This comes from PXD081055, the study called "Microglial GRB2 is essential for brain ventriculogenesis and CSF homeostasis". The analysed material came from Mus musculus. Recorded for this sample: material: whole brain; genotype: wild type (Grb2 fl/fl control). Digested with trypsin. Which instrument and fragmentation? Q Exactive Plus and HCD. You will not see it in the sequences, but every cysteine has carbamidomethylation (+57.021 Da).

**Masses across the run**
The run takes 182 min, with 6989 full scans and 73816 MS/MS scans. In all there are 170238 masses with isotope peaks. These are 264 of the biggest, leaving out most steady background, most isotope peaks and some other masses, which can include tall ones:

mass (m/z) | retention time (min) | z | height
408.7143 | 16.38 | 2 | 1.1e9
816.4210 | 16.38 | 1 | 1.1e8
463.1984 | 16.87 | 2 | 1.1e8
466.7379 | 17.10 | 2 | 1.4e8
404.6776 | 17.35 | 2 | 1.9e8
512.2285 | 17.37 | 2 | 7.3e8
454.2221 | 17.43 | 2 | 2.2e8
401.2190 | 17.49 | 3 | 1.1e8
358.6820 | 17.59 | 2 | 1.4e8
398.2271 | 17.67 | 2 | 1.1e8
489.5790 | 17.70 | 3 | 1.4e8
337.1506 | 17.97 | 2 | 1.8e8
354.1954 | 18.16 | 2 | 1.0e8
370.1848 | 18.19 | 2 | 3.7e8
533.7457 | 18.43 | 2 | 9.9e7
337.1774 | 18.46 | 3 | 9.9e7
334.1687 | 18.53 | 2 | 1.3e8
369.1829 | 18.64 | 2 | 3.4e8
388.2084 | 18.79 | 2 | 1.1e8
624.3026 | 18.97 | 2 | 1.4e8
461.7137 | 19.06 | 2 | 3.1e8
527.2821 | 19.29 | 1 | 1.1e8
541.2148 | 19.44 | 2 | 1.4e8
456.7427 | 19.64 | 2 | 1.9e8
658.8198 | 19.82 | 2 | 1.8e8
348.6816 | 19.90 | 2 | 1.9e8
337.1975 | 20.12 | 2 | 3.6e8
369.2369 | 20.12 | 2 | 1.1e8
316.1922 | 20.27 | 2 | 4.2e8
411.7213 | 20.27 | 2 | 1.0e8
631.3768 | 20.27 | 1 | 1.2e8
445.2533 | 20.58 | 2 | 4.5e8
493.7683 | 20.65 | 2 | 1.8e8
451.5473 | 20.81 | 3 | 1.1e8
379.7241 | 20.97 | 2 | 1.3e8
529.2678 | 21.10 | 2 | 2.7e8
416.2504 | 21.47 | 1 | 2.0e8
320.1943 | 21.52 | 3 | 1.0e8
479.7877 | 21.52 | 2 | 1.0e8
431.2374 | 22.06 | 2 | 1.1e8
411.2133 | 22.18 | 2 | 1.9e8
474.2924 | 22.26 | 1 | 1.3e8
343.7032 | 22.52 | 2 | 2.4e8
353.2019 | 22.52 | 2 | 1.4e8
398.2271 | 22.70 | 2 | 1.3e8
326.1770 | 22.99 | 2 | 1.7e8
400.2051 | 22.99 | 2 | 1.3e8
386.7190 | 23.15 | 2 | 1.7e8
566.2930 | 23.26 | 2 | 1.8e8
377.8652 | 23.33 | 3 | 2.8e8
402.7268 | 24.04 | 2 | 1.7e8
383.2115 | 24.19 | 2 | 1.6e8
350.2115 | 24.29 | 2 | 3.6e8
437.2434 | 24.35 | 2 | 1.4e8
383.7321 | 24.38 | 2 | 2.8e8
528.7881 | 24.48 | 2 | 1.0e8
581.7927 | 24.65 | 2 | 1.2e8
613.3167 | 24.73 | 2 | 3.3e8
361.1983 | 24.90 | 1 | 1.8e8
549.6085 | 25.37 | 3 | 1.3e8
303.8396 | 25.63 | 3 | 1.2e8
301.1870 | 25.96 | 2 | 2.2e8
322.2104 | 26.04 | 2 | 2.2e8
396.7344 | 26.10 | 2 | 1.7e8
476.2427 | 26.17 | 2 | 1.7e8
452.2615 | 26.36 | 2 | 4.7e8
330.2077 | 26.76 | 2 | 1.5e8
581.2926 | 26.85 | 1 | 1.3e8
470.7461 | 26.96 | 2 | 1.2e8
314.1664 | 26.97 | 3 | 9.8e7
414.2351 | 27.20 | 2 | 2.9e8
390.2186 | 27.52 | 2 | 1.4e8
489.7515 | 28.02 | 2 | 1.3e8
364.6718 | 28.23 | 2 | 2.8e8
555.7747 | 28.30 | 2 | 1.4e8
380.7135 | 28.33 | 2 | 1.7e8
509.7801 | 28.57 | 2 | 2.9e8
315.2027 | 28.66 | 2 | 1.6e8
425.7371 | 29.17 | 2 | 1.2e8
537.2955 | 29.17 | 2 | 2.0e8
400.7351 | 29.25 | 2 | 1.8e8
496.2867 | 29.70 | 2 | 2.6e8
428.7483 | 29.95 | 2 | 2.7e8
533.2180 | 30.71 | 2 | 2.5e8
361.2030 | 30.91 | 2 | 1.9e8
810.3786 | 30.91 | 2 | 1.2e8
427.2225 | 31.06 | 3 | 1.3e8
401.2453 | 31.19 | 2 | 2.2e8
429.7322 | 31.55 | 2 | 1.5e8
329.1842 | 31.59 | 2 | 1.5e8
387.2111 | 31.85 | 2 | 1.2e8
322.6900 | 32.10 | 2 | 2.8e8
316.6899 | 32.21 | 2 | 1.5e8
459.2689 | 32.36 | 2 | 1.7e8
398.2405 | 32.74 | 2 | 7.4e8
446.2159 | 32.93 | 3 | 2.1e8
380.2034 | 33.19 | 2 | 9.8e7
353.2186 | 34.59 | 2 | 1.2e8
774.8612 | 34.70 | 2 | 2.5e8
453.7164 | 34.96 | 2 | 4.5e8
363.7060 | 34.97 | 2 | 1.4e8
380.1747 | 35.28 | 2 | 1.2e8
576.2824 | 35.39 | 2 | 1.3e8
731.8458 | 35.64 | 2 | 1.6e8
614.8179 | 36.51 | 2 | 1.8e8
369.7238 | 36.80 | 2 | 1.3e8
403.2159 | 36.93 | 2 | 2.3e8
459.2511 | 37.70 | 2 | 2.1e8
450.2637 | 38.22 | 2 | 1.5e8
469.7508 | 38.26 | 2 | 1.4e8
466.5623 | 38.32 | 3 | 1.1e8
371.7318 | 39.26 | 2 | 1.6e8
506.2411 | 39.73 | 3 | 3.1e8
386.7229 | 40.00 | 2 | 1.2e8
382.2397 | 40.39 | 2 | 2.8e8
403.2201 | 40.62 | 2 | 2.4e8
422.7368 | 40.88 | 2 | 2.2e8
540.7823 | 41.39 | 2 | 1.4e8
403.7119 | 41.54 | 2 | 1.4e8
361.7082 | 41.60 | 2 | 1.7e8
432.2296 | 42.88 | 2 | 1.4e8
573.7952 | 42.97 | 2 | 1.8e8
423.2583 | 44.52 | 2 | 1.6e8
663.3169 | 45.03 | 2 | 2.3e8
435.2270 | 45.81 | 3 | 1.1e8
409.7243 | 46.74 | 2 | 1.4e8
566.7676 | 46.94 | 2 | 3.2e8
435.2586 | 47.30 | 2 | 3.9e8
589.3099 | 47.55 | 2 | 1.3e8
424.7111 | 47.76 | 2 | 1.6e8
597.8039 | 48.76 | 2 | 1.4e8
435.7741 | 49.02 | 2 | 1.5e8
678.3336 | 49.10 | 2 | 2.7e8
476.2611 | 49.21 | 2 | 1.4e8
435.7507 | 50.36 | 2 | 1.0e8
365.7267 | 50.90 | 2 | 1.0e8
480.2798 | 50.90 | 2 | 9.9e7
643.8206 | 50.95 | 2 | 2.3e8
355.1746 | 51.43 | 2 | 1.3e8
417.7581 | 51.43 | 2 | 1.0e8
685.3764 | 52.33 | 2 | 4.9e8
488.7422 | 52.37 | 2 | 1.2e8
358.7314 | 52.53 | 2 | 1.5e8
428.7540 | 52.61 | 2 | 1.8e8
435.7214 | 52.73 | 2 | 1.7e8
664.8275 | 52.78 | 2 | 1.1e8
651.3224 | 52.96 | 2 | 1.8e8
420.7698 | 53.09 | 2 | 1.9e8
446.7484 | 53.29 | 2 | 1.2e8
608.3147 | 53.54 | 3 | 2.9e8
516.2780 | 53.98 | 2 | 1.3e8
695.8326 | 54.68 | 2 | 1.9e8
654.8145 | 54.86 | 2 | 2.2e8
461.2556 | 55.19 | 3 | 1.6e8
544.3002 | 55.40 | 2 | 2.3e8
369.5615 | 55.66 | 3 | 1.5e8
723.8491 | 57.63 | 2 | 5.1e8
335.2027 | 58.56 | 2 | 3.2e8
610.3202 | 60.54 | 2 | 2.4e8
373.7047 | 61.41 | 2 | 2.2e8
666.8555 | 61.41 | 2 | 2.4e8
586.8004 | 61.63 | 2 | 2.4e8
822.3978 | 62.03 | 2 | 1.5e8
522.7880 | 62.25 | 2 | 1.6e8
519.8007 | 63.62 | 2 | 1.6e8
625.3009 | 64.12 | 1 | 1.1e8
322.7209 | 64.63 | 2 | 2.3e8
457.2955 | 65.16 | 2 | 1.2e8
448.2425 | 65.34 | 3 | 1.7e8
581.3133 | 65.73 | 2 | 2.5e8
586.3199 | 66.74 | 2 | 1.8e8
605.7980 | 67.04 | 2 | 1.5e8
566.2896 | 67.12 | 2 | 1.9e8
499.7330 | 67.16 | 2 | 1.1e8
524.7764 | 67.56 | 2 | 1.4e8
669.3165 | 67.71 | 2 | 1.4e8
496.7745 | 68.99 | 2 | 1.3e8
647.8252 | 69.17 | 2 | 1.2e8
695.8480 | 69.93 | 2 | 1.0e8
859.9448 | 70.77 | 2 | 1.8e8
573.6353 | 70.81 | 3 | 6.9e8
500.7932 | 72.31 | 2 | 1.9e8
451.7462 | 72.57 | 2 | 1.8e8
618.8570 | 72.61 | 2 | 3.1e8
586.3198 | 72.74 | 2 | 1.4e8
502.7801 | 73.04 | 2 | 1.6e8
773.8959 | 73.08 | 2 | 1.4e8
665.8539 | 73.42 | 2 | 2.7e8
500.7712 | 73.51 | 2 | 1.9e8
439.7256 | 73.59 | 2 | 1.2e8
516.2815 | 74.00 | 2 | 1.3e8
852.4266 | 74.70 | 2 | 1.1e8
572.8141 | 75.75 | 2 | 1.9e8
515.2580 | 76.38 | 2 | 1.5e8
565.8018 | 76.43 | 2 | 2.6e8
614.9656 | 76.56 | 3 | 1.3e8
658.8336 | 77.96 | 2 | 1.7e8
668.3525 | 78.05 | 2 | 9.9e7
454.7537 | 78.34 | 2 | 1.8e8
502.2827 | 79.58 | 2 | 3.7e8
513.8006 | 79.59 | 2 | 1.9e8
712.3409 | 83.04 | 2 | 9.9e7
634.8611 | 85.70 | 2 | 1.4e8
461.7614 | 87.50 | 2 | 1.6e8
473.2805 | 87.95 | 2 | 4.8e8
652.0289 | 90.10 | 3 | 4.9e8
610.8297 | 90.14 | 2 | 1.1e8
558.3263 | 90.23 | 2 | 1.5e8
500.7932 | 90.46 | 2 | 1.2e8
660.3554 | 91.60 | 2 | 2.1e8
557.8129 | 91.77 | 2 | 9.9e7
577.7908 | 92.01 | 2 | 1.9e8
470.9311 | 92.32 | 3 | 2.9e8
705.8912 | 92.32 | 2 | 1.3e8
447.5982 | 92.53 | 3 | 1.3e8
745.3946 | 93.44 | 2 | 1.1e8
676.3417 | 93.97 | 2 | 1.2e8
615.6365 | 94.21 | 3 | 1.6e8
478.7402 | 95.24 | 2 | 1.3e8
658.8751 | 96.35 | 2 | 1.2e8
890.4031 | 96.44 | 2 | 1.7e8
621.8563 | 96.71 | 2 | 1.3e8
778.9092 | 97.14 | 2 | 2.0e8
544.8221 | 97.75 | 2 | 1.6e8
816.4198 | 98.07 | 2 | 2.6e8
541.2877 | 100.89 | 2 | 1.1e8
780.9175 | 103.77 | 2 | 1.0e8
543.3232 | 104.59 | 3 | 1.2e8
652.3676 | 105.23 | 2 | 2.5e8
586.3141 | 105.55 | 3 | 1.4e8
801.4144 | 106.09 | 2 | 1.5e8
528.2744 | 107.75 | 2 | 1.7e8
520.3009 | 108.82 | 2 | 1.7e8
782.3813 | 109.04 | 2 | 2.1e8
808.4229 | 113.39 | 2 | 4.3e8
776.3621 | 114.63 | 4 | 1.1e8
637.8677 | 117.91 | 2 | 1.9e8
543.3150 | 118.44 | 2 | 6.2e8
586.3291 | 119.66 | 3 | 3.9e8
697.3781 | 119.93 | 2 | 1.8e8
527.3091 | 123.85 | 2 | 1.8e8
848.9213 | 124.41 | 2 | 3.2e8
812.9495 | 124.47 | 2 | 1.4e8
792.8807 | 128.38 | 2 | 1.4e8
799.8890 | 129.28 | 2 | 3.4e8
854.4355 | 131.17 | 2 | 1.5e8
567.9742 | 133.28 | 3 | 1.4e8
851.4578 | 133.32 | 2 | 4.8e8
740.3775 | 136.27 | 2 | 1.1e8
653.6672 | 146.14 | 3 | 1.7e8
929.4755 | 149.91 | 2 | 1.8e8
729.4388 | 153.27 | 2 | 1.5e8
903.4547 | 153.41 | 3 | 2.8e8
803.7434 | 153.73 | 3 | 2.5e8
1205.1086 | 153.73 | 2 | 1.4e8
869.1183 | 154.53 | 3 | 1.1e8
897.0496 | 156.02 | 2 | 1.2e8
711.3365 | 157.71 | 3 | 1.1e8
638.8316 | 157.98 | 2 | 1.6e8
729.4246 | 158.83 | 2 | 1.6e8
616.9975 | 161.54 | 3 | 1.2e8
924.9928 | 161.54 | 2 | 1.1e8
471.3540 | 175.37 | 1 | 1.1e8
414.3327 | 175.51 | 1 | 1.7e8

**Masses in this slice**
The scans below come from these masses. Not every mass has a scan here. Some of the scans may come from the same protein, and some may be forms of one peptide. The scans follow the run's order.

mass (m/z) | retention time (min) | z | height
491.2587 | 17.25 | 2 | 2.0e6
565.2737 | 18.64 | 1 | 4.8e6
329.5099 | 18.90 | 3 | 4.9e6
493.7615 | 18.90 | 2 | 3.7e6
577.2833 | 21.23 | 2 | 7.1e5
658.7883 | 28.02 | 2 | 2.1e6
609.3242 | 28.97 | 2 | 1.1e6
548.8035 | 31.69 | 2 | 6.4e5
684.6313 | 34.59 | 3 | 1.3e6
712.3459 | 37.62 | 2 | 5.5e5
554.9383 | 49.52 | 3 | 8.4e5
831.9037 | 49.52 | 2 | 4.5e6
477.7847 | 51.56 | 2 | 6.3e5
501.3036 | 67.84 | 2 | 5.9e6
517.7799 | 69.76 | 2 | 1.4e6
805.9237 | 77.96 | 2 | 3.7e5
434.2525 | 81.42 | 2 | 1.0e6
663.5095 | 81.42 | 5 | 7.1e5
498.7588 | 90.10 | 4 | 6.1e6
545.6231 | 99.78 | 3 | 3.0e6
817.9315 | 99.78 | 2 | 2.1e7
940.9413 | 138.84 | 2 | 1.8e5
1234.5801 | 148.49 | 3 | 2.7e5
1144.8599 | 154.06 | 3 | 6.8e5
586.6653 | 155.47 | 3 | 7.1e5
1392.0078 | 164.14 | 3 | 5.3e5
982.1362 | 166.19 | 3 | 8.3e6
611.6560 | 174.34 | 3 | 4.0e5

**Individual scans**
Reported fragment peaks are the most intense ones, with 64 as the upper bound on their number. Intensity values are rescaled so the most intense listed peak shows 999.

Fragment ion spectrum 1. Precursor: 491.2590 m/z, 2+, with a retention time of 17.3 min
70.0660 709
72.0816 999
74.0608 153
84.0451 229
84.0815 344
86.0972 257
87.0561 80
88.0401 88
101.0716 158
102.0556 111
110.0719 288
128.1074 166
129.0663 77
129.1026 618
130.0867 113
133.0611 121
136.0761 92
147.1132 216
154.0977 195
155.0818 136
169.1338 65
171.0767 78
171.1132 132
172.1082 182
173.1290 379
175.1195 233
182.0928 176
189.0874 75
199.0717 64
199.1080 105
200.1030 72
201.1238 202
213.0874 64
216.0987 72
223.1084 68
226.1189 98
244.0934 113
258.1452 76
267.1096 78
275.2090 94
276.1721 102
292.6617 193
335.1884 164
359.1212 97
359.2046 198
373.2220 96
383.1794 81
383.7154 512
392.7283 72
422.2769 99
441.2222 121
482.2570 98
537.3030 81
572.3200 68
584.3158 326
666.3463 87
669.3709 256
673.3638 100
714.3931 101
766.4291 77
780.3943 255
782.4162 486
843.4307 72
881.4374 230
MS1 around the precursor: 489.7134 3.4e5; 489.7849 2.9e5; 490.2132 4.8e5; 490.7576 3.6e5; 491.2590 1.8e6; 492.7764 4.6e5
Top candidate: QAPTPQPSR
Reliability: more likely than not, 65%
Matched peaks: 70.07 is imm. P | 74.06 is imm. T | 84.05 is imm. Q-NH3 | 101.07 is a1 | 172.11 is a2 | 175.12 is y1 | 182.09 is b2-H2O | 200.10 is b2 | 292.66 is y5 2+ | 359.20 is y3 | 482.26 is prec-H2O 2+ | 584.32 is y5 | 782.42 is y7

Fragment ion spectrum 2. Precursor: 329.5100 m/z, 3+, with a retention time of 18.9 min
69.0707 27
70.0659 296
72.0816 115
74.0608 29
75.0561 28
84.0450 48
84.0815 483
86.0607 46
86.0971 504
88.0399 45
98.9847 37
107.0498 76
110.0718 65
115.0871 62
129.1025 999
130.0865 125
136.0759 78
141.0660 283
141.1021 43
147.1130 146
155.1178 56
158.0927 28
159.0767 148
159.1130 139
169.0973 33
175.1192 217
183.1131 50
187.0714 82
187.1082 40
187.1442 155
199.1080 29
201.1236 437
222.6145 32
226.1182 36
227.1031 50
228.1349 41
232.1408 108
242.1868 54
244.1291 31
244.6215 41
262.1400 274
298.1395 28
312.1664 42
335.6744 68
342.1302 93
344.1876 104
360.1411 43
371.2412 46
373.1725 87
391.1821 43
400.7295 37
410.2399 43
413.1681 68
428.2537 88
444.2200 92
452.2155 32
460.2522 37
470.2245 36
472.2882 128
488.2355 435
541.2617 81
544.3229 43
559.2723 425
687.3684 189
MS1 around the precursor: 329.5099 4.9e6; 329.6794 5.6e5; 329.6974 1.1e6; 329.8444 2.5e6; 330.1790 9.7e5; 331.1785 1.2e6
Top candidate: ADIKAPEDK
Reliability: almost certain, 99%
Matched peaks: 70.07 is imm. P | 74.06 is y1 2+ | 84.05 is imm. E-H2O | 84.08 is imm. K-NH3 | 86.10 is imm. L/I | 88.04 is imm. D | 129.10 is y1-H2O | 130.09 is y1-NH3 | 141.10 is internal AP-CO | 147.11 is y1 | 159.08 is a2 | 169.10 is internal AP | 187.07 is b2 | 199.11 is internal PE-CO | 227.10 is internal PE | 242.19 is internal IK | 244.13 is y2-H2O | 244.62 is y4 2+ | 262.14 is y2 | 298.14 is internal APE | 335.67 is y6-NH3 2+ | 342.13 is internal PED | 344.19 is y6 2+ | 373.17 is y3-H2O | 391.18 is y3 | 400.73 is y7 2+ | 410.24 is b4-H2O | 413.17 is internal APED | 428.25 is b4 | 470.22 is y4-H2O | 488.24 is y4 | 541.26 is y5-H2O | 559.27 is y5 | 687.37 is y6

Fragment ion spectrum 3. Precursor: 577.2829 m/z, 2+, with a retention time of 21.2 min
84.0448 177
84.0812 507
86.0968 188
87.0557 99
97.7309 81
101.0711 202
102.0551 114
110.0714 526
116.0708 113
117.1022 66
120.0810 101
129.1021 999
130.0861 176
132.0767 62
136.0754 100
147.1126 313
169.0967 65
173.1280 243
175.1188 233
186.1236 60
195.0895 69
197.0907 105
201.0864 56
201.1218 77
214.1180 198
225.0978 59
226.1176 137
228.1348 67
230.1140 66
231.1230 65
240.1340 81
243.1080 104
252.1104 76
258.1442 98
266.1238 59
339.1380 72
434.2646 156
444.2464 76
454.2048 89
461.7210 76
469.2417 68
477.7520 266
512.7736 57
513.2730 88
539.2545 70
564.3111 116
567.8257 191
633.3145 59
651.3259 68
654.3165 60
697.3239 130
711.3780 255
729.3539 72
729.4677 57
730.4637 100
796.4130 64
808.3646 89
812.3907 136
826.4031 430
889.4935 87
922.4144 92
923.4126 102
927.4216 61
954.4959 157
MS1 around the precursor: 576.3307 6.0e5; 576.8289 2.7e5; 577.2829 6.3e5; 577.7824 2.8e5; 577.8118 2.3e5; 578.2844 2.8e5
Top candidate: VNQGTSLSHNP
Reliability: almost certain, 99%
Matched peaks: 84.04 is imm. Q-NH3 | 86.10 is imm. L/I | 87.06 is imm. N | 101.07 is imm. Q | 110.07 is imm. H | 116.07 is y1 | 186.12 is a2 | 197.09 is b2-NH3 | 214.12 is b2 | 230.11 is y2 | 454.20 is y4 | 461.72 is y9-H2O 2+ | 654.32 is y6 | 812.39 is y8

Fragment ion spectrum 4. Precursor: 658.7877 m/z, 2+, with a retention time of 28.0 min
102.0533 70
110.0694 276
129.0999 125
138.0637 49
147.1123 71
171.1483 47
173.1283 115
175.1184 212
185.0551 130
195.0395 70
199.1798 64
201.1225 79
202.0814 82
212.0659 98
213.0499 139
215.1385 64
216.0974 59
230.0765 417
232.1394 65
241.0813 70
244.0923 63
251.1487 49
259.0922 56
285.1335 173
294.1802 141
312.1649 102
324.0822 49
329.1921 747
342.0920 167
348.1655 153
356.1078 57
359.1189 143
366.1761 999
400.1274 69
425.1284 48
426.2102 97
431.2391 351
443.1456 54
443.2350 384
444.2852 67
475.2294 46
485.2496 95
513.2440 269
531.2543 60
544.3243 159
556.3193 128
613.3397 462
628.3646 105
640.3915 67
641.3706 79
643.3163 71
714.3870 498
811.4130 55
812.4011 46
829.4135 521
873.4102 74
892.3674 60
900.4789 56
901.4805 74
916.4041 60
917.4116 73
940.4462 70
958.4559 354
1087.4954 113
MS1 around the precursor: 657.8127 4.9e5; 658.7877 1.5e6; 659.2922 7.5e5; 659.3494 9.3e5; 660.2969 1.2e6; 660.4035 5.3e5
Top candidate: DNEEDTGLNPGR
Reliability: almost certain, 99%
Matched peaks: 102.05 is imm. E | 175.12 is y1 | 202.08 is a2 | 212.07 is b2-H2O | 213.05 is b2-NH3 | 216.10 is internal NE-CO | 230.08 is b2 | 232.14 is y2 | 241.08 is internal EE-H2O | 244.09 is internal NE | 259.09 is internal EE | 312.16 is y3-NH3 | 329.19 is y3 | 342.09 is b3-NH3 | 359.12 is b3 | 426.21 is y4-NH3 | 443.24 is y4 | 556.32 is y5 | 613.34 is y6 | 714.39 is y7 | 829.41 is y8 | 940.45 is y9-H2O | 958.46 is y9 | 1087.50 is y10

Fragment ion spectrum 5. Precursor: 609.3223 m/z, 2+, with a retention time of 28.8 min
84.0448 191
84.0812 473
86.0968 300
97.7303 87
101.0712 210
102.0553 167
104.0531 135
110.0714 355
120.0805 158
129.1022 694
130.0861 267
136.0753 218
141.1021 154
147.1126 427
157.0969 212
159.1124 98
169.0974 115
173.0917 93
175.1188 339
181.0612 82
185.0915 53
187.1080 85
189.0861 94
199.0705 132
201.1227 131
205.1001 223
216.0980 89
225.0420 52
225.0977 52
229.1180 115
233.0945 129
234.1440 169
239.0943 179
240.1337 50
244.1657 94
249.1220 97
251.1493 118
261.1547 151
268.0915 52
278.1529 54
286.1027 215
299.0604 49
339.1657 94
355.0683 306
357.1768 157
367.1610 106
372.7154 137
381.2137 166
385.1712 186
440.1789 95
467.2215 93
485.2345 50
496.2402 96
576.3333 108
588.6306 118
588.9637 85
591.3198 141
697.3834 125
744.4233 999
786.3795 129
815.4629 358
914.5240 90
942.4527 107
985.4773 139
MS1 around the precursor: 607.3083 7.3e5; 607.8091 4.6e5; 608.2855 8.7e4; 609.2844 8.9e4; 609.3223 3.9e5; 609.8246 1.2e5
Top candidate: ESSVAPASQTIK
Reliability: highly likely, 90%
Matched peaks: 84.04 is imm. E-H2O | 84.08 is imm. K-NH3 | 86.10 is imm. L/I | 101.07 is imm. Q | 102.06 is a1 | 129.10 is y1-H2O | 130.09 is y1-NH3 | 147.11 is y1 | 189.09 is a2 | 199.07 is b2-H2O | 240.13 is internal APA | 286.10 is b3-H2O | 372.72 is y7 2+ | 385.17 is b4-H2O | 485.23 is internal PASQT | 576.33 is y5 | 744.42 is y7 | 815.46 is y8 | 914.52 is y9

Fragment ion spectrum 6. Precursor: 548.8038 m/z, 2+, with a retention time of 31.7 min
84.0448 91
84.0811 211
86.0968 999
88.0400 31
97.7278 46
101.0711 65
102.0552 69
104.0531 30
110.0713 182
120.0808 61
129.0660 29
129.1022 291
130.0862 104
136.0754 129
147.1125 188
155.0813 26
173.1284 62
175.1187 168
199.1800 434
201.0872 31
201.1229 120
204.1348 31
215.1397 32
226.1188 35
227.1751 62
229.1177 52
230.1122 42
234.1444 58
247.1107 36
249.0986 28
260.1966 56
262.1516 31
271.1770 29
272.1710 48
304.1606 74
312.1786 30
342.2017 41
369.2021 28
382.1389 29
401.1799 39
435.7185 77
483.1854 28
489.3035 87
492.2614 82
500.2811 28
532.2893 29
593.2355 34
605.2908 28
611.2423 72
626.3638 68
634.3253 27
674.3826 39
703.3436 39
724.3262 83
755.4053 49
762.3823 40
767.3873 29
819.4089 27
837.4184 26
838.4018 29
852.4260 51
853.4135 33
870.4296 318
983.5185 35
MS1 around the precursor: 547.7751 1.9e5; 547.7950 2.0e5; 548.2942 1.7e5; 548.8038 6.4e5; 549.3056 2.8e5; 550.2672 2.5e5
Top candidate: LIDEHTQLK
Reliability: almost certain, 99%
Matched peaks: 84.04 is imm. E-H2O | 84.08 is imm. K-NH3 | 86.10 is imm. L/I | 88.04 is imm. D | 101.07 is imm. Q | 102.06 is imm. E | 110.07 is imm. H | 129.10 is y1-H2O | 130.09 is y1-NH3 | 147.11 is y1 | 199.18 is a2 | 201.12 is internal ID-CO | 227.18 is b2 | 229.12 is internal ID | 230.11 is internal TQ | 260.20 is y2 | 342.20 is b3 | 369.20 is y6-H2O 2+ | 435.72 is y7 2+ | 483.19 is internal DEHT | 489.30 is y4 | 492.26 is y8 2+ | 626.36 is y5 | 755.41 is y6 | 837.42 is b7 | 852.43 is y7-H2O | 870.43 is y7 | 983.52 is y8

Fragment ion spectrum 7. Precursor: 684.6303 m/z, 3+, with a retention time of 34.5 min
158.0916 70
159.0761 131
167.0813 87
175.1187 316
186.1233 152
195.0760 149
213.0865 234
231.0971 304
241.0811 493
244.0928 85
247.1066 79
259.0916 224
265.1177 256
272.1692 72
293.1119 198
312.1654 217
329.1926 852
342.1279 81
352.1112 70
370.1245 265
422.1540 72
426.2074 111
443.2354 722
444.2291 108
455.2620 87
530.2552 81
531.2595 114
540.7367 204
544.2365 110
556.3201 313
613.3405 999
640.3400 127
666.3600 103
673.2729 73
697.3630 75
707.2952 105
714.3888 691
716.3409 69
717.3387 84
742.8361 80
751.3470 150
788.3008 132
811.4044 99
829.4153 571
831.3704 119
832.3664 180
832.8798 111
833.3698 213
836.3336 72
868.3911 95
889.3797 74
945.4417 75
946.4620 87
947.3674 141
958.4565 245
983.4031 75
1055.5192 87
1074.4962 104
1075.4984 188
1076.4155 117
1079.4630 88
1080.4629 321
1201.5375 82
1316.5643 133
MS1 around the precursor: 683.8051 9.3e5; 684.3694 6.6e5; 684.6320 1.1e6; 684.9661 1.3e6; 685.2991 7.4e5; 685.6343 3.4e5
Relative to scan 4, the neutral mass is about 735.31 Da heavier. The peaks in common include that scan's y1, y3, y4, y5, y6, y7, y8 and y9.
Top candidate: EEEYGKDNEEDTGLNPGR
Reliability: almost certain, 99%
Matched peaks: 158.09 is y1-NH3 | 159.08 is internal TG | 175.12 is y1 | 186.12 is internal GK | 231.10 is a2 | 241.08 is b2-H2O | 244.09 is internal NE | 259.09 is b2 | 265.12 is internal EY-CO | 293.11 is internal EY | 312.17 is y3-NH3 | 329.19 is y3 | 370.12 is b3-H2O | 422.15 is internal EEY | 426.21 is y4-NH3 | 443.24 is y4 | 556.32 is y5 | 613.34 is y6 | 697.36 is y7-NH3 | 714.39 is y7 | 742.84 is y14-NH3 2+ | 751.35 is y14 2+ | 811.40 is y8-H2O | 829.42 is y8 | 832.88 is y15 2+ | 947.37 is b8-H2O | 958.46 is y9 | 1076.42 is b9-H2O | 1201.54 is y11 | 1316.56 is y12

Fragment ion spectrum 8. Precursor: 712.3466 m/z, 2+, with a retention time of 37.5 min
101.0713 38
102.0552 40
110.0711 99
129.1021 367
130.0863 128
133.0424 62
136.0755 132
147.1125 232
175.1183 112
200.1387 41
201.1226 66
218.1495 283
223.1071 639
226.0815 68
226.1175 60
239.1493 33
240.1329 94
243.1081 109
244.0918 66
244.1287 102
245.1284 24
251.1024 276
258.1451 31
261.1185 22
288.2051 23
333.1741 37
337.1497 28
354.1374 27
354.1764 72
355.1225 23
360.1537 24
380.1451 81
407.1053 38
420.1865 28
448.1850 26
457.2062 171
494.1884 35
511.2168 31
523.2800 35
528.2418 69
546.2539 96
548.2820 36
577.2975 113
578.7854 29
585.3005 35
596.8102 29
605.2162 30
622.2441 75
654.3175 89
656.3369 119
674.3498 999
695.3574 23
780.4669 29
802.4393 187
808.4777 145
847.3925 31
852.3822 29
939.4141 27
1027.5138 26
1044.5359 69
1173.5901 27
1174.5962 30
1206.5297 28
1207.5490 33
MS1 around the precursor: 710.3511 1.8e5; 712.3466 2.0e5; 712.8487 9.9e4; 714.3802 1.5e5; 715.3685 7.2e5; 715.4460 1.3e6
Top candidate: SYENQKPPFDAK
Reliability: almost certain, 99%
Matched peaks: 101.07 is imm. Q | 102.06 is imm. E | 129.10 is y1-H2O | 130.09 is y1-NH3 | 136.08 is imm. Y | 147.11 is y1 | 200.14 is y2-H2O | 201.12 is y2-NH3 | 218.15 is y2 | 223.11 is a2 | 226.08 is internal EN-H2O | 243.11 is internal NQ | 244.09 is internal EN | 245.13 is internal PF | 251.10 is b2 | 333.17 is y3 | 360.15 is internal PFD | 380.15 is b3 | 457.21 is internal PPFD | 494.19 is b4 | 528.24 is internal PPFDA | 546.25 is b9 2+ | 577.30 is y5 | 578.79 is y10-NH3 2+ | 605.22 is b5-NH3 | 622.24 is b5 | 656.34 is y6-H2O | 674.35 is y6 | 802.44 is y7 | 847.39 is b7 | 1027.51 is y9-NH3 | 1044.54 is y9 | 1173.59 is y10 | 1174.60 is y10 M+1 | 1206.53 is b10

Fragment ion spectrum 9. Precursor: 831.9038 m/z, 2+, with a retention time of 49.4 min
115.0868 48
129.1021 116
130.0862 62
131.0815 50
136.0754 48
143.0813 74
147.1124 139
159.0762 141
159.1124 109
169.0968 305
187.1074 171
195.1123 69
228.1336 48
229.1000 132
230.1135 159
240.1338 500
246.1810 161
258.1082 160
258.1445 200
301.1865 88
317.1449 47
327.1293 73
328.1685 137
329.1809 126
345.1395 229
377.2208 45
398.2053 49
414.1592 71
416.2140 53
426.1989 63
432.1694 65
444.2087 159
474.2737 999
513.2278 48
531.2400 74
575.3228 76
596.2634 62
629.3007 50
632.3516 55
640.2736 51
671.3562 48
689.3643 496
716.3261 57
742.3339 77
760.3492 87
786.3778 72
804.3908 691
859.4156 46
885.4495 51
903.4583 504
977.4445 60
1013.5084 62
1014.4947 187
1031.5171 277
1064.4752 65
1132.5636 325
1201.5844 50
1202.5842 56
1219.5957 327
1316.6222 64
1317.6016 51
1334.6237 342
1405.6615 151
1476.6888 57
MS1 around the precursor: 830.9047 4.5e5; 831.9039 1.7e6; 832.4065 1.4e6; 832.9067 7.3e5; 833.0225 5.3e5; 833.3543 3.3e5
Top candidate: VSAADSTQVDGGTPMVK
Reliability: almost certain, 99%
Matched peaks: 115.09 is internal AA-CO | 129.10 is y1-H2O | 130.09 is y1-NH3 | 131.08 is internal SA-CO | 143.08 is internal AA | 147.11 is y1 | 159.08 is internal SA | 159.11 is a2 | 169.10 is b2-H2O | 187.11 is b2 | 228.13 is internal QV | 229.10 is internal PM | 230.11 is internal TQ | 240.13 is b3-H2O | 246.18 is y2 | 258.11 is internal AAD | 258.14 is b3 | 301.19 is a4 | 317.14 is internal STQ | 328.17 is internal PMV | 329.18 is b4 | 345.14 is internal SAAD | 377.22 is y3 | 416.21 is a5 | 426.20 is b5-H2O | 432.17 is internal DSTQ | 444.21 is b5 | 474.27 is y4 | 513.23 is b6-H2O | 531.24 is b6 | 575.32 is y5 | 671.36 is y7-H2O | 689.36 is y7 | 742.33 is b8-H2O | 760.35 is b8 | 786.38 is y8-H2O | 804.39 is y8 | 859.42 is b9 | 885.45 is y9-H2O | 903.46 is y9 | 1013.51 is y10-H2O | 1014.49 is y10-NH3 | 1031.52 is y10 | 1132.56 is y11 | 1201.58 is y12-H2O | 1202.58 is y12-H2O M+1 | 1219.60 is y12 | 1316.62 is y13-H2O | 1317.60 is y13-NH3 | 1334.62 is y13 | 1405.66 is y14 | 1476.69 is y15

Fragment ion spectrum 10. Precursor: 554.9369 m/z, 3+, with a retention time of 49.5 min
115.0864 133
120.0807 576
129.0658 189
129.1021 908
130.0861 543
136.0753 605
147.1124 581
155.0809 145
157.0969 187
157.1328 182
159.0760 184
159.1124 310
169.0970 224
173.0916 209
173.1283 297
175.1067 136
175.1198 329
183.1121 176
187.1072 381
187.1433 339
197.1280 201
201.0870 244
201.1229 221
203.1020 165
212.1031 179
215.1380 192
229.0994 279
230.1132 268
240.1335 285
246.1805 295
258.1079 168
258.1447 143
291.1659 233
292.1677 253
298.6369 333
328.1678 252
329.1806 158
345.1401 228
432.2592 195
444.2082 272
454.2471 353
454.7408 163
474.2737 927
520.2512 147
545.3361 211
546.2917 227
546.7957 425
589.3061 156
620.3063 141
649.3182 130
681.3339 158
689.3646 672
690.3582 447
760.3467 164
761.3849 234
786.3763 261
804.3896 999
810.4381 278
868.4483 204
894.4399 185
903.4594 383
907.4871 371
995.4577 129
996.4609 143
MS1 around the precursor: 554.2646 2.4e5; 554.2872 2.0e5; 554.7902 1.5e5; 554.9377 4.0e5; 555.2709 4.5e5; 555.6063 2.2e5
The same neutral mass as scan 9, in a different charge state and at about the same time. Shared peaks include that scan's b5, b8, y1, y2, y4, y7, y8 and y9.
Top candidate: VSAADSTQVDGGTPMVK
Reliability: almost certain, 99%
Matched peaks: 129.10 is y1-H2O | 130.09 is y1-NH3 | 147.11 is y1 | 159.11 is a2 | 169.10 is b2-H2O | 187.11 is b2 | 212.10 is internal SAA-H2O | 230.11 is internal SAA | 240.13 is b3-H2O | 246.18 is y2 | 258.11 is internal AAD | 258.14 is b3 | 328.17 is internal PMV | 329.18 is b4 | 345.14 is internal SAAD | 444.21 is b5 | 474.27 is y4 | 689.36 is y7 | 760.35 is b8 | 786.38 is y8-H2O | 804.39 is y8 | 903.46 is y9

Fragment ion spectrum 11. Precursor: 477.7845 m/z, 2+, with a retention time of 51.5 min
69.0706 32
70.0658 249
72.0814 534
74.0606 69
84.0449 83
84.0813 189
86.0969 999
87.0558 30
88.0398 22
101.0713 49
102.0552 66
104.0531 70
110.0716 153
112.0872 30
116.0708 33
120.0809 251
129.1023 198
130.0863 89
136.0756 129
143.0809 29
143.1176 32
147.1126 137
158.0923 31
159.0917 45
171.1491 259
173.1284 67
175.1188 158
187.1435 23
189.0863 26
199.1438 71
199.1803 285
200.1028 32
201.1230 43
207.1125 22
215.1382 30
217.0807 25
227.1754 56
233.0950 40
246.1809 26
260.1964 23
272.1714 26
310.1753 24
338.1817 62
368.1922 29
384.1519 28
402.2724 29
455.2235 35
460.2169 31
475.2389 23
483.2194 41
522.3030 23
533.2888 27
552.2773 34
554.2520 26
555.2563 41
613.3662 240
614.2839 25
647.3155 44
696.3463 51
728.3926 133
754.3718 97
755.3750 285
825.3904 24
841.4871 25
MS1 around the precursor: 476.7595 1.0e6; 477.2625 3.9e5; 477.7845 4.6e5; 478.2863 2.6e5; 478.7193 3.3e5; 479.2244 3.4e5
Top candidate: IIDPNGVVK
Reliability: highly likely, 85%
Matched peaks: 70.07 is imm. P | 72.08 is imm. V | 84.08 is imm. K-NH3 | 86.10 is imm. L/I | 87.06 is imm. N | 88.04 is imm. D | 129.10 is y1-H2O | 130.09 is y1-NH3 | 147.11 is y1 | 171.15 is internal VV-CO | 199.14 is internal VV | 199.18 is a2 | 227.18 is b2 | 246.18 is y2 | 368.19 is internal PNGV | 384.15 is internal DPNG | 402.27 is y4 | 613.37 is y6 | 728.39 is y7

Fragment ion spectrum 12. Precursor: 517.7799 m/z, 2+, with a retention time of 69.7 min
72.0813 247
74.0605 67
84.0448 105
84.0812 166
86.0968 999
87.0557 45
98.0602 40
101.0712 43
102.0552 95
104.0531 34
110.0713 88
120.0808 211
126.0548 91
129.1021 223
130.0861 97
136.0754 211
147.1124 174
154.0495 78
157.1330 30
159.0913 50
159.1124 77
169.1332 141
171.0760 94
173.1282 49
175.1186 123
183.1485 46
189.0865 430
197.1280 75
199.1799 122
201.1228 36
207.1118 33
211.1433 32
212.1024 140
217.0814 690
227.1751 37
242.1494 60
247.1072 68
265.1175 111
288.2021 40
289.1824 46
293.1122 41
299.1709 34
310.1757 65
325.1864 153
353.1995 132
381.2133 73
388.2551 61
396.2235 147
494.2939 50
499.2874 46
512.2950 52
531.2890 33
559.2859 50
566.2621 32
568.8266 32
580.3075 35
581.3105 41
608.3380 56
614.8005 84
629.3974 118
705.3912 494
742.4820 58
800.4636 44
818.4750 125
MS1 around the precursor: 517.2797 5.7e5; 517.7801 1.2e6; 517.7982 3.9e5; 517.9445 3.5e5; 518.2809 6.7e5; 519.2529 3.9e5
Top candidate: SELPNLAYK
Reliability: almost certain, 99%
Matched peaks: 84.04 is imm. E-H2O | 84.08 is imm. K-NH3 | 86.10 is imm. L/I | 87.06 is imm. N | 102.06 is imm. E | 129.10 is y1-H2O | 130.09 is y1-NH3 | 136.08 is imm. Y | 147.11 is y1 | 183.15 is internal LP-CO | 189.09 is a2 | 211.14 is internal LP | 212.10 is internal PN | 217.08 is b2 | 299.17 is internal NLA | 310.18 is y2 | 325.19 is internal LPN | 353.20 is y6 2+ | 381.21 is y3 | 396.22 is internal PNLA | 494.29 is y4 | 559.29 is internal PNLAY | 608.34 is y5 | 705.39 is y6 | 818.48 is y7

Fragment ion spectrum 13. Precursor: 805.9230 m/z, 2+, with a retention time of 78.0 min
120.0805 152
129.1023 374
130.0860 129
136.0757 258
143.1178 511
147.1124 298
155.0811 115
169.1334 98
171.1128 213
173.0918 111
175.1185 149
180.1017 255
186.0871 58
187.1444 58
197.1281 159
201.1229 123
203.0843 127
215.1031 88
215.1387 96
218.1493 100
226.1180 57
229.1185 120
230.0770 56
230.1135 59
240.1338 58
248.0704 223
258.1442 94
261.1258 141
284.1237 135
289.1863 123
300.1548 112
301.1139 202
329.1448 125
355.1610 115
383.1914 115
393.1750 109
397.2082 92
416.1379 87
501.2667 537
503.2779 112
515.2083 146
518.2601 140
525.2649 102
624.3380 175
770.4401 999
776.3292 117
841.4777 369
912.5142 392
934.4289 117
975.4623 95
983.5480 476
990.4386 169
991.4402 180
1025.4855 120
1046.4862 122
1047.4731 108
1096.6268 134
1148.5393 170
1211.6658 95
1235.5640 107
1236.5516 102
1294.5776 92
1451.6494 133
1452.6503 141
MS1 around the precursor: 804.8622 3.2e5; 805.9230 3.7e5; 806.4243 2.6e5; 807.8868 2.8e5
Top candidate: VDNADLAAAPGLEQVK
Reliability: almost certain, 99%
Matched peaks: 129.10 is y1-H2O | 130.09 is y1-NH3 | 147.11 is y1 | 215.10 is b2 | 226.12 is internal APG | 240.13 is internal AAP | 300.15 is internal ADL | 301.11 is internal DNA | 329.14 is b3 | 397.21 is internal PGLE | 416.14 is internal DNAD | 503.28 is y4 | 515.21 is b5 | 525.26 is internal PGLEQ | 624.34 is internal PGLEQV | 770.44 is y7 | 841.48 is y8 | 912.51 is y9 | 983.55 is y10 | 1096.63 is y11 | 1211.67 is y12

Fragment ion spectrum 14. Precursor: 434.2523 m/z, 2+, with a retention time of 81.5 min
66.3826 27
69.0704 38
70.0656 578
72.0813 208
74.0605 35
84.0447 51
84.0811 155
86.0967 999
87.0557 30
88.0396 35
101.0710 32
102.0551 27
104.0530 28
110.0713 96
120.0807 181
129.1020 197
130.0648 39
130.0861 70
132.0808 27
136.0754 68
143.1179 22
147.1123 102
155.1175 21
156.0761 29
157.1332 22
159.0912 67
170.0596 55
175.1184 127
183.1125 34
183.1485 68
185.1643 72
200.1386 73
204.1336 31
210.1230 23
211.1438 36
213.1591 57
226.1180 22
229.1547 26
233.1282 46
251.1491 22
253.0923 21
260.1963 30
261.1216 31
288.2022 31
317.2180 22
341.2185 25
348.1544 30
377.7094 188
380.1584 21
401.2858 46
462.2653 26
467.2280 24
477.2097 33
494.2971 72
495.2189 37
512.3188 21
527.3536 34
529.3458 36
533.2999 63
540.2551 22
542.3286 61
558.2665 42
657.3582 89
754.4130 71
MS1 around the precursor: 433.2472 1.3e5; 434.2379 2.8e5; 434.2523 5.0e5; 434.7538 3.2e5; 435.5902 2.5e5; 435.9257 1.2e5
Top candidate: IPYSFIK
Reliability: highly likely, 95%
Matched peaks: 70.07 is imm. P | 84.08 is imm. K-NH3 | 86.10 is imm. L/I | 120.08 is imm. F | 129.10 is y1-H2O | 130.09 is y1-NH3 | 136.08 is imm. Y | 147.11 is y1 | 183.15 is a2 | 211.14 is b2 | 233.13 is internal PY-CO | 260.20 is y2 | 261.12 is internal PY | 348.15 is internal PYS | 377.71 is y6 2+ | 494.30 is y4 | 495.22 is internal PYSF | 657.36 is y5 | 754.41 is y6

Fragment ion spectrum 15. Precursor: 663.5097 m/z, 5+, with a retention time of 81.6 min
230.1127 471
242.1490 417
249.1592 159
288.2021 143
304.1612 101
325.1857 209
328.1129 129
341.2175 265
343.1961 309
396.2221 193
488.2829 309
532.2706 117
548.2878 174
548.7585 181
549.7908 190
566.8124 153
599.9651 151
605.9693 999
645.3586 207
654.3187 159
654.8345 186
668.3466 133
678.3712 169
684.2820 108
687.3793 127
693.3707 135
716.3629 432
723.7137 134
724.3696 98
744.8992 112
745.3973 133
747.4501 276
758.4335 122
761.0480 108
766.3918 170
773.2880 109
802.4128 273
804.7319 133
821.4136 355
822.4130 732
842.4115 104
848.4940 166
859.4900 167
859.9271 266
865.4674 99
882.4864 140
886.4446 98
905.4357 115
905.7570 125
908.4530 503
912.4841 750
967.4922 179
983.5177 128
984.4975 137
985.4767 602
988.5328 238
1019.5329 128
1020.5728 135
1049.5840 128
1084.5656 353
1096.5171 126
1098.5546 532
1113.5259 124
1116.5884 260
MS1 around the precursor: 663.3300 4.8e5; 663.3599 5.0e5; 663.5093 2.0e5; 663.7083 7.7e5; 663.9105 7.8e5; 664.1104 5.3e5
Top candidate: APESDTGDEDQDQERDAVFLKDNHLAIER
Reliability: highly likely, 90%
Matched peaks: 304.16 is y2 | 488.28 is y4 | 678.37 is y11 2+ | 723.71 is y18 3+ | 766.39 is y19 3+ | 773.29 is b8 | 804.73 is y20 3+ | 967.49 is y8

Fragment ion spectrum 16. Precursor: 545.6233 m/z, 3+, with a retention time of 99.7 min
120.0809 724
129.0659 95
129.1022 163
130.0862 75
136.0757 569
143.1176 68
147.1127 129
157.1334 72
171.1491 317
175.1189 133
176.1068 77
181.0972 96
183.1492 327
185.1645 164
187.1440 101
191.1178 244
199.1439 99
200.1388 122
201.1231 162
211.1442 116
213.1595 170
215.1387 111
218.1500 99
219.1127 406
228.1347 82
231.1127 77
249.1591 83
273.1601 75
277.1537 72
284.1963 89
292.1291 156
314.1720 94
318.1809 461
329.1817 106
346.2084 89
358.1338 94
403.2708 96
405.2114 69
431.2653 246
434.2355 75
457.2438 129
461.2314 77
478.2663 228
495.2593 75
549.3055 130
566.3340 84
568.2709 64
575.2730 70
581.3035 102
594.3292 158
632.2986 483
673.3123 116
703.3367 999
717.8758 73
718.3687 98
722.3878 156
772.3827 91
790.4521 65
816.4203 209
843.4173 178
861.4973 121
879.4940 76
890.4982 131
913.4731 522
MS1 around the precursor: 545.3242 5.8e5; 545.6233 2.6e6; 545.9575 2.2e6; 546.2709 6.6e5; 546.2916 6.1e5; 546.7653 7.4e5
Top candidate: FAVLYQPLAGNDQAK
Reliability: almost certain, 99%
Matched peaks: 120.08 is imm. F | 129.07 is internal AG | 129.10 is y1-H2O | 130.09 is y1-NH3 | 136.08 is imm. Y | 147.11 is y1 | 183.15 is internal PL-CO | 185.16 is internal VL-CO | 191.12 is a2 | 200.14 is y2-H2O | 201.12 is y2-NH3 | 211.14 is internal PL | 213.16 is internal VL | 218.15 is y2 | 219.11 is b2 | 249.16 is internal LY-CO | 277.15 is internal LY | 284.20 is internal AVL | 292.13 is internal YQ | 318.18 is b3 | 329.18 is y3-NH3 | 346.21 is y3 | 358.13 is internal NDQ | 403.27 is a4 | 405.21 is internal LYQ | 431.27 is b4 | 457.24 is y9 2+ | 461.23 is y4 | 566.33 is a5 | 568.27 is internal PLAGND | 575.27 is y5 | 594.33 is b5 | 632.30 is y6 | 703.34 is y7 | 722.39 is b6 | 816.42 is y8 | 913.47 is y9

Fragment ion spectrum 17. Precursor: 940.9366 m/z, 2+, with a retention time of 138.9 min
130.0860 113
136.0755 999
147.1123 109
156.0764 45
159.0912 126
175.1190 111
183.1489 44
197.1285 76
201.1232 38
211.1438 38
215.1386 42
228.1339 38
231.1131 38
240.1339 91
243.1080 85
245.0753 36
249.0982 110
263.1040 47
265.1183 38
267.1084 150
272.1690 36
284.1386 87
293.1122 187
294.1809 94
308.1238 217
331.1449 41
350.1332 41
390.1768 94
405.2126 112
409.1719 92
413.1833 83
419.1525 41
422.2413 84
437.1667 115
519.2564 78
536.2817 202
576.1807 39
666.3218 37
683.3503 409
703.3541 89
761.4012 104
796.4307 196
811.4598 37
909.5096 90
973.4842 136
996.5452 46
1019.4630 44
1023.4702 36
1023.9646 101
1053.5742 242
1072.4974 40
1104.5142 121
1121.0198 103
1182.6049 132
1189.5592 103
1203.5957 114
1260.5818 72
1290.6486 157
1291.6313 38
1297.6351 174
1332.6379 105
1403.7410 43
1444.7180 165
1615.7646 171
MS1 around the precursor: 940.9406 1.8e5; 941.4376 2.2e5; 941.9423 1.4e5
Top candidate: SGYEFDEGSIIFNQFK
Reliability: almost certain, 99%
Matched peaks: 130.09 is y1-NH3 | 136.08 is imm. Y | 147.11 is y1 | 201.12 is internal SI | 243.11 is internal NQ | 245.08 is internal DE | 263.10 is internal FD | 265.12 is internal YE-CO | 293.11 is internal YE | 294.18 is y2 | 308.12 is b3 | 350.13 is internal GYE | 390.18 is internal FNQ | 405.21 is y3-NH3 | 409.17 is a4 | 419.15 is b4-H2O | 422.24 is y3 | 437.17 is b4 | 519.26 is y4-NH3 | 536.28 is y4 | 666.32 is y5-NH3 | 683.35 is y5 | 796.43 is y6 | 909.51 is y7 | 996.55 is y8 | 1053.57 is y9 | 1182.60 is y10 | 1297.64 is y11 | 1444.72 is y12

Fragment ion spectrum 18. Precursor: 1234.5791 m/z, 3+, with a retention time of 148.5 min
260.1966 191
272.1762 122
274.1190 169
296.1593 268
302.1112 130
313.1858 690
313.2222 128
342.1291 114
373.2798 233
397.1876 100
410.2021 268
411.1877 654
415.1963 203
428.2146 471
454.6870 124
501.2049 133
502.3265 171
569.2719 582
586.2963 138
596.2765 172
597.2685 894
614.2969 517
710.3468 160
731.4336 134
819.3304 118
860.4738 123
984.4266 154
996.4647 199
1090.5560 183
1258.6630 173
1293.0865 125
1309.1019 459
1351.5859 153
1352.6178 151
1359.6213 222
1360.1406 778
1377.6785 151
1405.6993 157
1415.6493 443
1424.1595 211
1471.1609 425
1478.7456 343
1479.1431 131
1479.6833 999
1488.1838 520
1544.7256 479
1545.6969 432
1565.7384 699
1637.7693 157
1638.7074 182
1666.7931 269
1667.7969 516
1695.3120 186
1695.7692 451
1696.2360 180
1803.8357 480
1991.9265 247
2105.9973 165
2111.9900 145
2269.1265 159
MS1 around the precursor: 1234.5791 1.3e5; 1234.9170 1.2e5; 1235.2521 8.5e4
Top candidate: QALDWIQETGEYYLSTHTSTGETTEETQELLK
Reliability: almost certain, 99%
Matched peaks: 260.20 is y2 | 274.12 is internal DW-CO | 296.16 is b3-NH3 | 302.11 is internal DW | 313.19 is b3 | 373.28 is y3 | 410.20 is b4-H2O | 411.19 is b4-NH3 | 415.20 is internal LDW | 428.21 is b4 | 502.33 is y4 | 586.30 is a5 | 596.28 is b5-H2O | 597.27 is b5-NH3 | 614.30 is b5 | 710.35 is b6-NH3 | 731.43 is y6 | 860.47 is y7 | 996.46 is y18 2+ | 1090.56 is y9 | 1309.10 is y23 2+ | 1359.62 is y24 2+ | 1377.68 is y12 | 1415.65 is y25-NH3 2+ | 1424.16 is y25 2+ | 1478.75 is y13 | 1479.68 is y26-NH3 2+ | 1488.18 is y26 2+ | 1544.73 is y27 2+ | 1565.74 is y14 | 1637.77 is y28 2+ | 1666.79 is y15 | 1667.80 is y15 M+1 | 1695.31 is y29 2+ | 1803.84 is y16 | 1991.93 is y18

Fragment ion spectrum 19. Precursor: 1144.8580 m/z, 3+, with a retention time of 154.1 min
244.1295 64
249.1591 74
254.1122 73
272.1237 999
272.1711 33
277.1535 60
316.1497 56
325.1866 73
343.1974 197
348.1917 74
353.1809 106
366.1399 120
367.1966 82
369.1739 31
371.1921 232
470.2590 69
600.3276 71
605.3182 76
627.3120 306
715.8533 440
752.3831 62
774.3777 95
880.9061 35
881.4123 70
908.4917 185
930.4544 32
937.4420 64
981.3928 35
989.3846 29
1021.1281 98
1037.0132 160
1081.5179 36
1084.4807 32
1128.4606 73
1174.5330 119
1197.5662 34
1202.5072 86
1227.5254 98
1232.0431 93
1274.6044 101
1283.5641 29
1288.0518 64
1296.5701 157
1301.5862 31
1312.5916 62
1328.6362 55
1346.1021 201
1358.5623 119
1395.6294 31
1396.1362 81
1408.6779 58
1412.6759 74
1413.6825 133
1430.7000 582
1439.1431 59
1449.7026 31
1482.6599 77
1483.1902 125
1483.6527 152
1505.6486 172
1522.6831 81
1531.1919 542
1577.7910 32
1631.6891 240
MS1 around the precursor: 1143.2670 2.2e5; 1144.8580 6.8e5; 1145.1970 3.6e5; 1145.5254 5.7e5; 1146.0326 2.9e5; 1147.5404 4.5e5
Top candidate: AAEVPSSVVEDCDNVVTGGDPFYDRFPWFR via the M+1 peak
Reliability: almost certain, 99%
Matched peaks: 244.13 is a3 | 254.11 is b3-H2O | 272.12 is b3 | 343.20 is a4 | 353.18 is b4-H2O | 371.19 is b4 | 470.26 is internal PSSVV | 605.32 is y4 | 715.85 is y10 2+ | 752.38 is y5 | 880.91 is y14 2+ | 881.41 is y14 2+ M+1 | 908.49 is y6 | 930.45 is y15 2+ | 1037.01 is y17 2+ | 1174.53 is y19 2+ | 1232.04 is y20 2+ | 1288.05 is y21-NH3 2+ | 1296.57 is y21 2+ | 1346.10 is y22 2+ | 1395.63 is y23 2+ | 1396.14 is y23 2+ M+1 | 1412.68 is y10-H2O | 1413.68 is y10-NH3 | 1430.70 is y10 | 1439.14 is y24 2+ | 1482.66 is y25 2+ | 1522.68 is y26-NH3 2+ | 1531.19 is y26 2+

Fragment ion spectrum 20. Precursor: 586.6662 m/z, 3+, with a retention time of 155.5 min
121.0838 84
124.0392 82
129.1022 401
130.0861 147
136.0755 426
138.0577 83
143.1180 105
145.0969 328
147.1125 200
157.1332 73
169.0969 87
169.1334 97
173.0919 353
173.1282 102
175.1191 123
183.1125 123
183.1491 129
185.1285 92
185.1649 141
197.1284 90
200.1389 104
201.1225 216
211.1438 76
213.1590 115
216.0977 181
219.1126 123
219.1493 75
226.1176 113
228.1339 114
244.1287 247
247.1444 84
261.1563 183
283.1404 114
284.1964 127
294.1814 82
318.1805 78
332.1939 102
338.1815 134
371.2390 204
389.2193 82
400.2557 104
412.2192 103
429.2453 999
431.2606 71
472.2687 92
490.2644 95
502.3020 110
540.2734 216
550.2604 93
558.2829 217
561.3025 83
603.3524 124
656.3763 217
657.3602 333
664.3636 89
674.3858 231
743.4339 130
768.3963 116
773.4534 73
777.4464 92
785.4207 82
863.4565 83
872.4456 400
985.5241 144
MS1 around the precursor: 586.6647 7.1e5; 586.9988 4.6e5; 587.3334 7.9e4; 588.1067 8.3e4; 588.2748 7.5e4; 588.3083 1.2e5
Top candidate: TAAFVLAVLSQVEPANK
Reliability: almost certain, 99%
Matched peaks: 129.10 is y1-H2O | 130.09 is y1-NH3 | 145.10 is a2 | 147.11 is y1 | 157.13 is internal LA-CO | 169.10 is internal PA | 173.09 is b2 | 173.13 is internal LS-CO | 183.11 is internal LS-H2O | 185.13 is internal LA | 185.16 is internal VL-CO | 200.14 is internal QV-CO | 201.12 is internal LS | 213.16 is internal VL | 216.10 is internal SQ | 219.11 is internal AF | 219.15 is internal FV-CO | 226.12 is b3-H2O | 228.13 is internal QV | 244.13 is b3 | 247.14 is internal FV | 261.16 is y2 | 283.14 is internal PAN | 284.20 is internal VLA | 318.18 is internal AFV | 332.19 is y3 | 389.22 is internal AAFV | 412.22 is y4-NH3 | 429.25 is y4 | 490.26 is b5 | 540.27 is y5-H2O | 558.28 is y5 | 603.35 is b6 | 656.38 is b7-H2O | 657.36 is y6 | 674.39 is b7 | 773.45 is b8 | 785.42 is y7 | 872.45 is y8 | 985.52 is y9

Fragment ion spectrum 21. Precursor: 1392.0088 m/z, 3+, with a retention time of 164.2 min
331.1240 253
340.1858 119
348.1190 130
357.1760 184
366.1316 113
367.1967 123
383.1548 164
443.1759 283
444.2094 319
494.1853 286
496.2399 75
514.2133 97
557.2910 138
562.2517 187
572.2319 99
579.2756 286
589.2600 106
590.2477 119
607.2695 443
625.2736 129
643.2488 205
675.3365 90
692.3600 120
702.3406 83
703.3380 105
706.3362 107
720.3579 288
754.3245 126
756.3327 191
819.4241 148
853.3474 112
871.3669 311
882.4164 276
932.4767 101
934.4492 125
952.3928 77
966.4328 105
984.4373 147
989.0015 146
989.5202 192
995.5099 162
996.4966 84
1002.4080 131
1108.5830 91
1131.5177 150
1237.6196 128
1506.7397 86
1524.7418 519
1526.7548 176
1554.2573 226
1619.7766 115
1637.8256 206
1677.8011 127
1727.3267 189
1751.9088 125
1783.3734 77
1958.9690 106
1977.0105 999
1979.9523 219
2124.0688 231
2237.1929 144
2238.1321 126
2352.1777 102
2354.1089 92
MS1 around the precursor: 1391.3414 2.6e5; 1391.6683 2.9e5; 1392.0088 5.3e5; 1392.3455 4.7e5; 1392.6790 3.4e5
Top candidate: YSDQLIVDMPTEDAELDLFPELIGTEEIIKEEEYGK via the M+2 peak
Reliability: almost certain, 99%
Matched peaks: 331.12 is internal SDQ | 340.19 is internal PEL | 348.12 is b3-H2O | 357.18 is internal DQL | 366.13 is b3 | 367.20 is y3 | 443.18 is internal PTED | 444.21 is internal SDQL | 494.19 is b4 | 496.24 is y4 | 514.21 is internal PTEDA | 579.28 is a5 | 589.26 is b5-H2O | 590.25 is b5-NH3 | 607.27 is b5 | 625.27 is y5 | 692.36 is a6 | 702.34 is b6-H2O | 703.34 is b6-H2O M+1 | 720.36 is b6 | 754.32 is y6 | 819.42 is b7 | 882.42 is y7 | 934.45 is b8 | 989.00 is y17 2+ | 995.51 is y8 | 1108.58 is y9 | 1237.62 is y10 | 1506.74 is y13-H2O | 1524.74 is y13 | 1554.26 is y27 2+ | 1619.78 is y28 2+ | 1637.83 is y14 | 1783.37 is y31 2+ | 1958.97 is y17-H2O | 1977.01 is y17 | 2124.07 is y18 | 2352.18 is y20

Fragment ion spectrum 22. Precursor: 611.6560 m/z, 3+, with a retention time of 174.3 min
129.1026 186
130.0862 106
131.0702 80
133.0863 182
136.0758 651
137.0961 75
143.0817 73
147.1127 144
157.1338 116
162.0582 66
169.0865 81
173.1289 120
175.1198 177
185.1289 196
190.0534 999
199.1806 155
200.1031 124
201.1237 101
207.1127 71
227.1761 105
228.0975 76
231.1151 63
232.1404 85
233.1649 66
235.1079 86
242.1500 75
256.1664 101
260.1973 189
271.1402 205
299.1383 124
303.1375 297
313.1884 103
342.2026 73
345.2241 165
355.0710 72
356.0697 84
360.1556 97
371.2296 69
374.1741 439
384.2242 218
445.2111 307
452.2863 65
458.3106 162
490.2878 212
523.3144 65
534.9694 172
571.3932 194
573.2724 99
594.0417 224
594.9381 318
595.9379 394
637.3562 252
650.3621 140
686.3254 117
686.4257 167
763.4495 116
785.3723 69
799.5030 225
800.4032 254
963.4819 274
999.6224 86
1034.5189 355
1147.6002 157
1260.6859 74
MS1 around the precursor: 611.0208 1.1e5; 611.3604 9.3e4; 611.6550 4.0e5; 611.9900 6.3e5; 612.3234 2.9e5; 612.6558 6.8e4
Top candidate: (ac)-M(ox)IAAQLLAYYFTELK
Reliability: almost certain, 99%
Matched peaks: 129.10 is y1-H2O | 130.09 is y1-NH3 | 136.08 is imm. Y | 143.08 is internal AA | 147.11 is y1 | 157.13 is internal IA-CO | 162.06 is a1 | 185.13 is internal IA | 190.05 is b1 | 199.18 is internal LL-CO | 200.10 is internal AQ | 207.11 is internal AY-CO | 227.18 is internal LL | 235.11 is internal AY | 242.15 is internal QL | 256.17 is internal IAA | 260.20 is y2 | 271.14 is internal AAQ | 303.14 is b2 | 313.19 is internal AQL | 371.23 is y3-H2O | 374.17 is b3 | 384.22 is internal IAAQ | 445.21 is b4 | 490.29 is y4 | 573.27 is b5 | 637.36 is y5 | 963.48 is y7 | 1034.52 is y8 | 1147.60 is y9 | 1260.69 is y10

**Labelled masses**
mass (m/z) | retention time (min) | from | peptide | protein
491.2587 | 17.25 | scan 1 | QAPTPQPSR (uncertain) | Custos, if the peptide is right
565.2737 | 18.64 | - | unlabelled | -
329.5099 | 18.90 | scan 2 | ADIKAPEDK | Atp5f1c
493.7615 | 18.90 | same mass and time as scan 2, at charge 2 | ADIKAPEDK | Atp5f1c
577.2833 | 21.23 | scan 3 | VNQGTSLSHNP | Kalrn
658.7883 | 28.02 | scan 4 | DNEEDTGLNPGR | Ptprz1
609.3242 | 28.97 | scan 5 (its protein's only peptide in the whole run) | ESSVAPASQTIK | Sike1 (rests on one peptide)
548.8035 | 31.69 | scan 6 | LIDEHTQLK | Kalrn
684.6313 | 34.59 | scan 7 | EEEYGKDNEEDTGLNPGR | Ptprz1
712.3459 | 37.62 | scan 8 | SYENQKPPFDAK | Por
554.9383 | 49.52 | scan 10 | VSAADSTQVDGGTPMVK | Epb41l1
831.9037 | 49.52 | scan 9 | VSAADSTQVDGGTPMVK | Epb41l1
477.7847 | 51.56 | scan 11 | IIDPNGVVK | Prdx3
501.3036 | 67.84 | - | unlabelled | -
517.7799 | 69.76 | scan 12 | SELPNLAYK | Abhd10
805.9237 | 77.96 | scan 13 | VDNADLAAAPGLEQVK | Custos
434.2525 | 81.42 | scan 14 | IPYSFIK | Abhd10
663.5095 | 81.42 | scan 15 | APESDTGDEDQDQERDAVFLKDNHLAIER | a variant or close relative of Epb41l1
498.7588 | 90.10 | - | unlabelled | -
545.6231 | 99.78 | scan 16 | FAVLYQPLAGNDQAK | Ptprz1
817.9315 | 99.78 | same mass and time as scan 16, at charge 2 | FAVLYQPLAGNDQAK | Ptprz1
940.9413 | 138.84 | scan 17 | SGYEFDEGSIIFNQFK | Atp5f1c
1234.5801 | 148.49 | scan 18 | QALDWIQETGEYYLSTHTSTGETTEETQELLK | Kalrn
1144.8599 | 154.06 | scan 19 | AAEVPSSVVEDCDNVVTGGDPFYDRFPWFR via the M+1 peak | Kif1a
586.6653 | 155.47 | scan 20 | TAAFVLAVLSQVEPANK | a variant or close relative of Ddx19a
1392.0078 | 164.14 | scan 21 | YSDQLIVDMPTEDAELDLFPELIGTEEIIKEEEYGK via the M+2 peak | Ptprz1
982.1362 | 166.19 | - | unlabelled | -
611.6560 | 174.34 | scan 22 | (ac)-M(ox)IAAQLLAYYFTELK | Hk1 (or a close relative)

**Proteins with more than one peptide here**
- Scans 2 and 17: 2 peptides of ATP synthase F(1) complex subunit gamma, mitochondrial (Atp5f1c, Q91VR2). These scans cover residues 80-88 and 176-191 of its 298 residues.
- Scans 3, 6 and 18: 3 peptides of Kalirin (Kalrn, A2CG49). These scans cover residues 208-216, 1114-1145 and 2954-2964 of its 2964 residues.
- Scans 4, 7, 16 and 21: 4 peptides of Receptor-type tyrosine-protein phosphatase zeta (Ptprz1, B9EKR1). These scans cover residues 346-360 and 400-447 of its 2312 residues.
- Scans 9, 10 and 15: 2 peptides of Band 4.1-like protein 1 (Epb41l1, Q9Z2H5) or of its close relatives.
- Scans 12 and 14: 2 peptides of Palmitoyl-protein thioesterase ABHD10, mitochondrial (Abhd10, Q6PE15). These scans cover residues 52-60 and 208-214 of its 297 residues.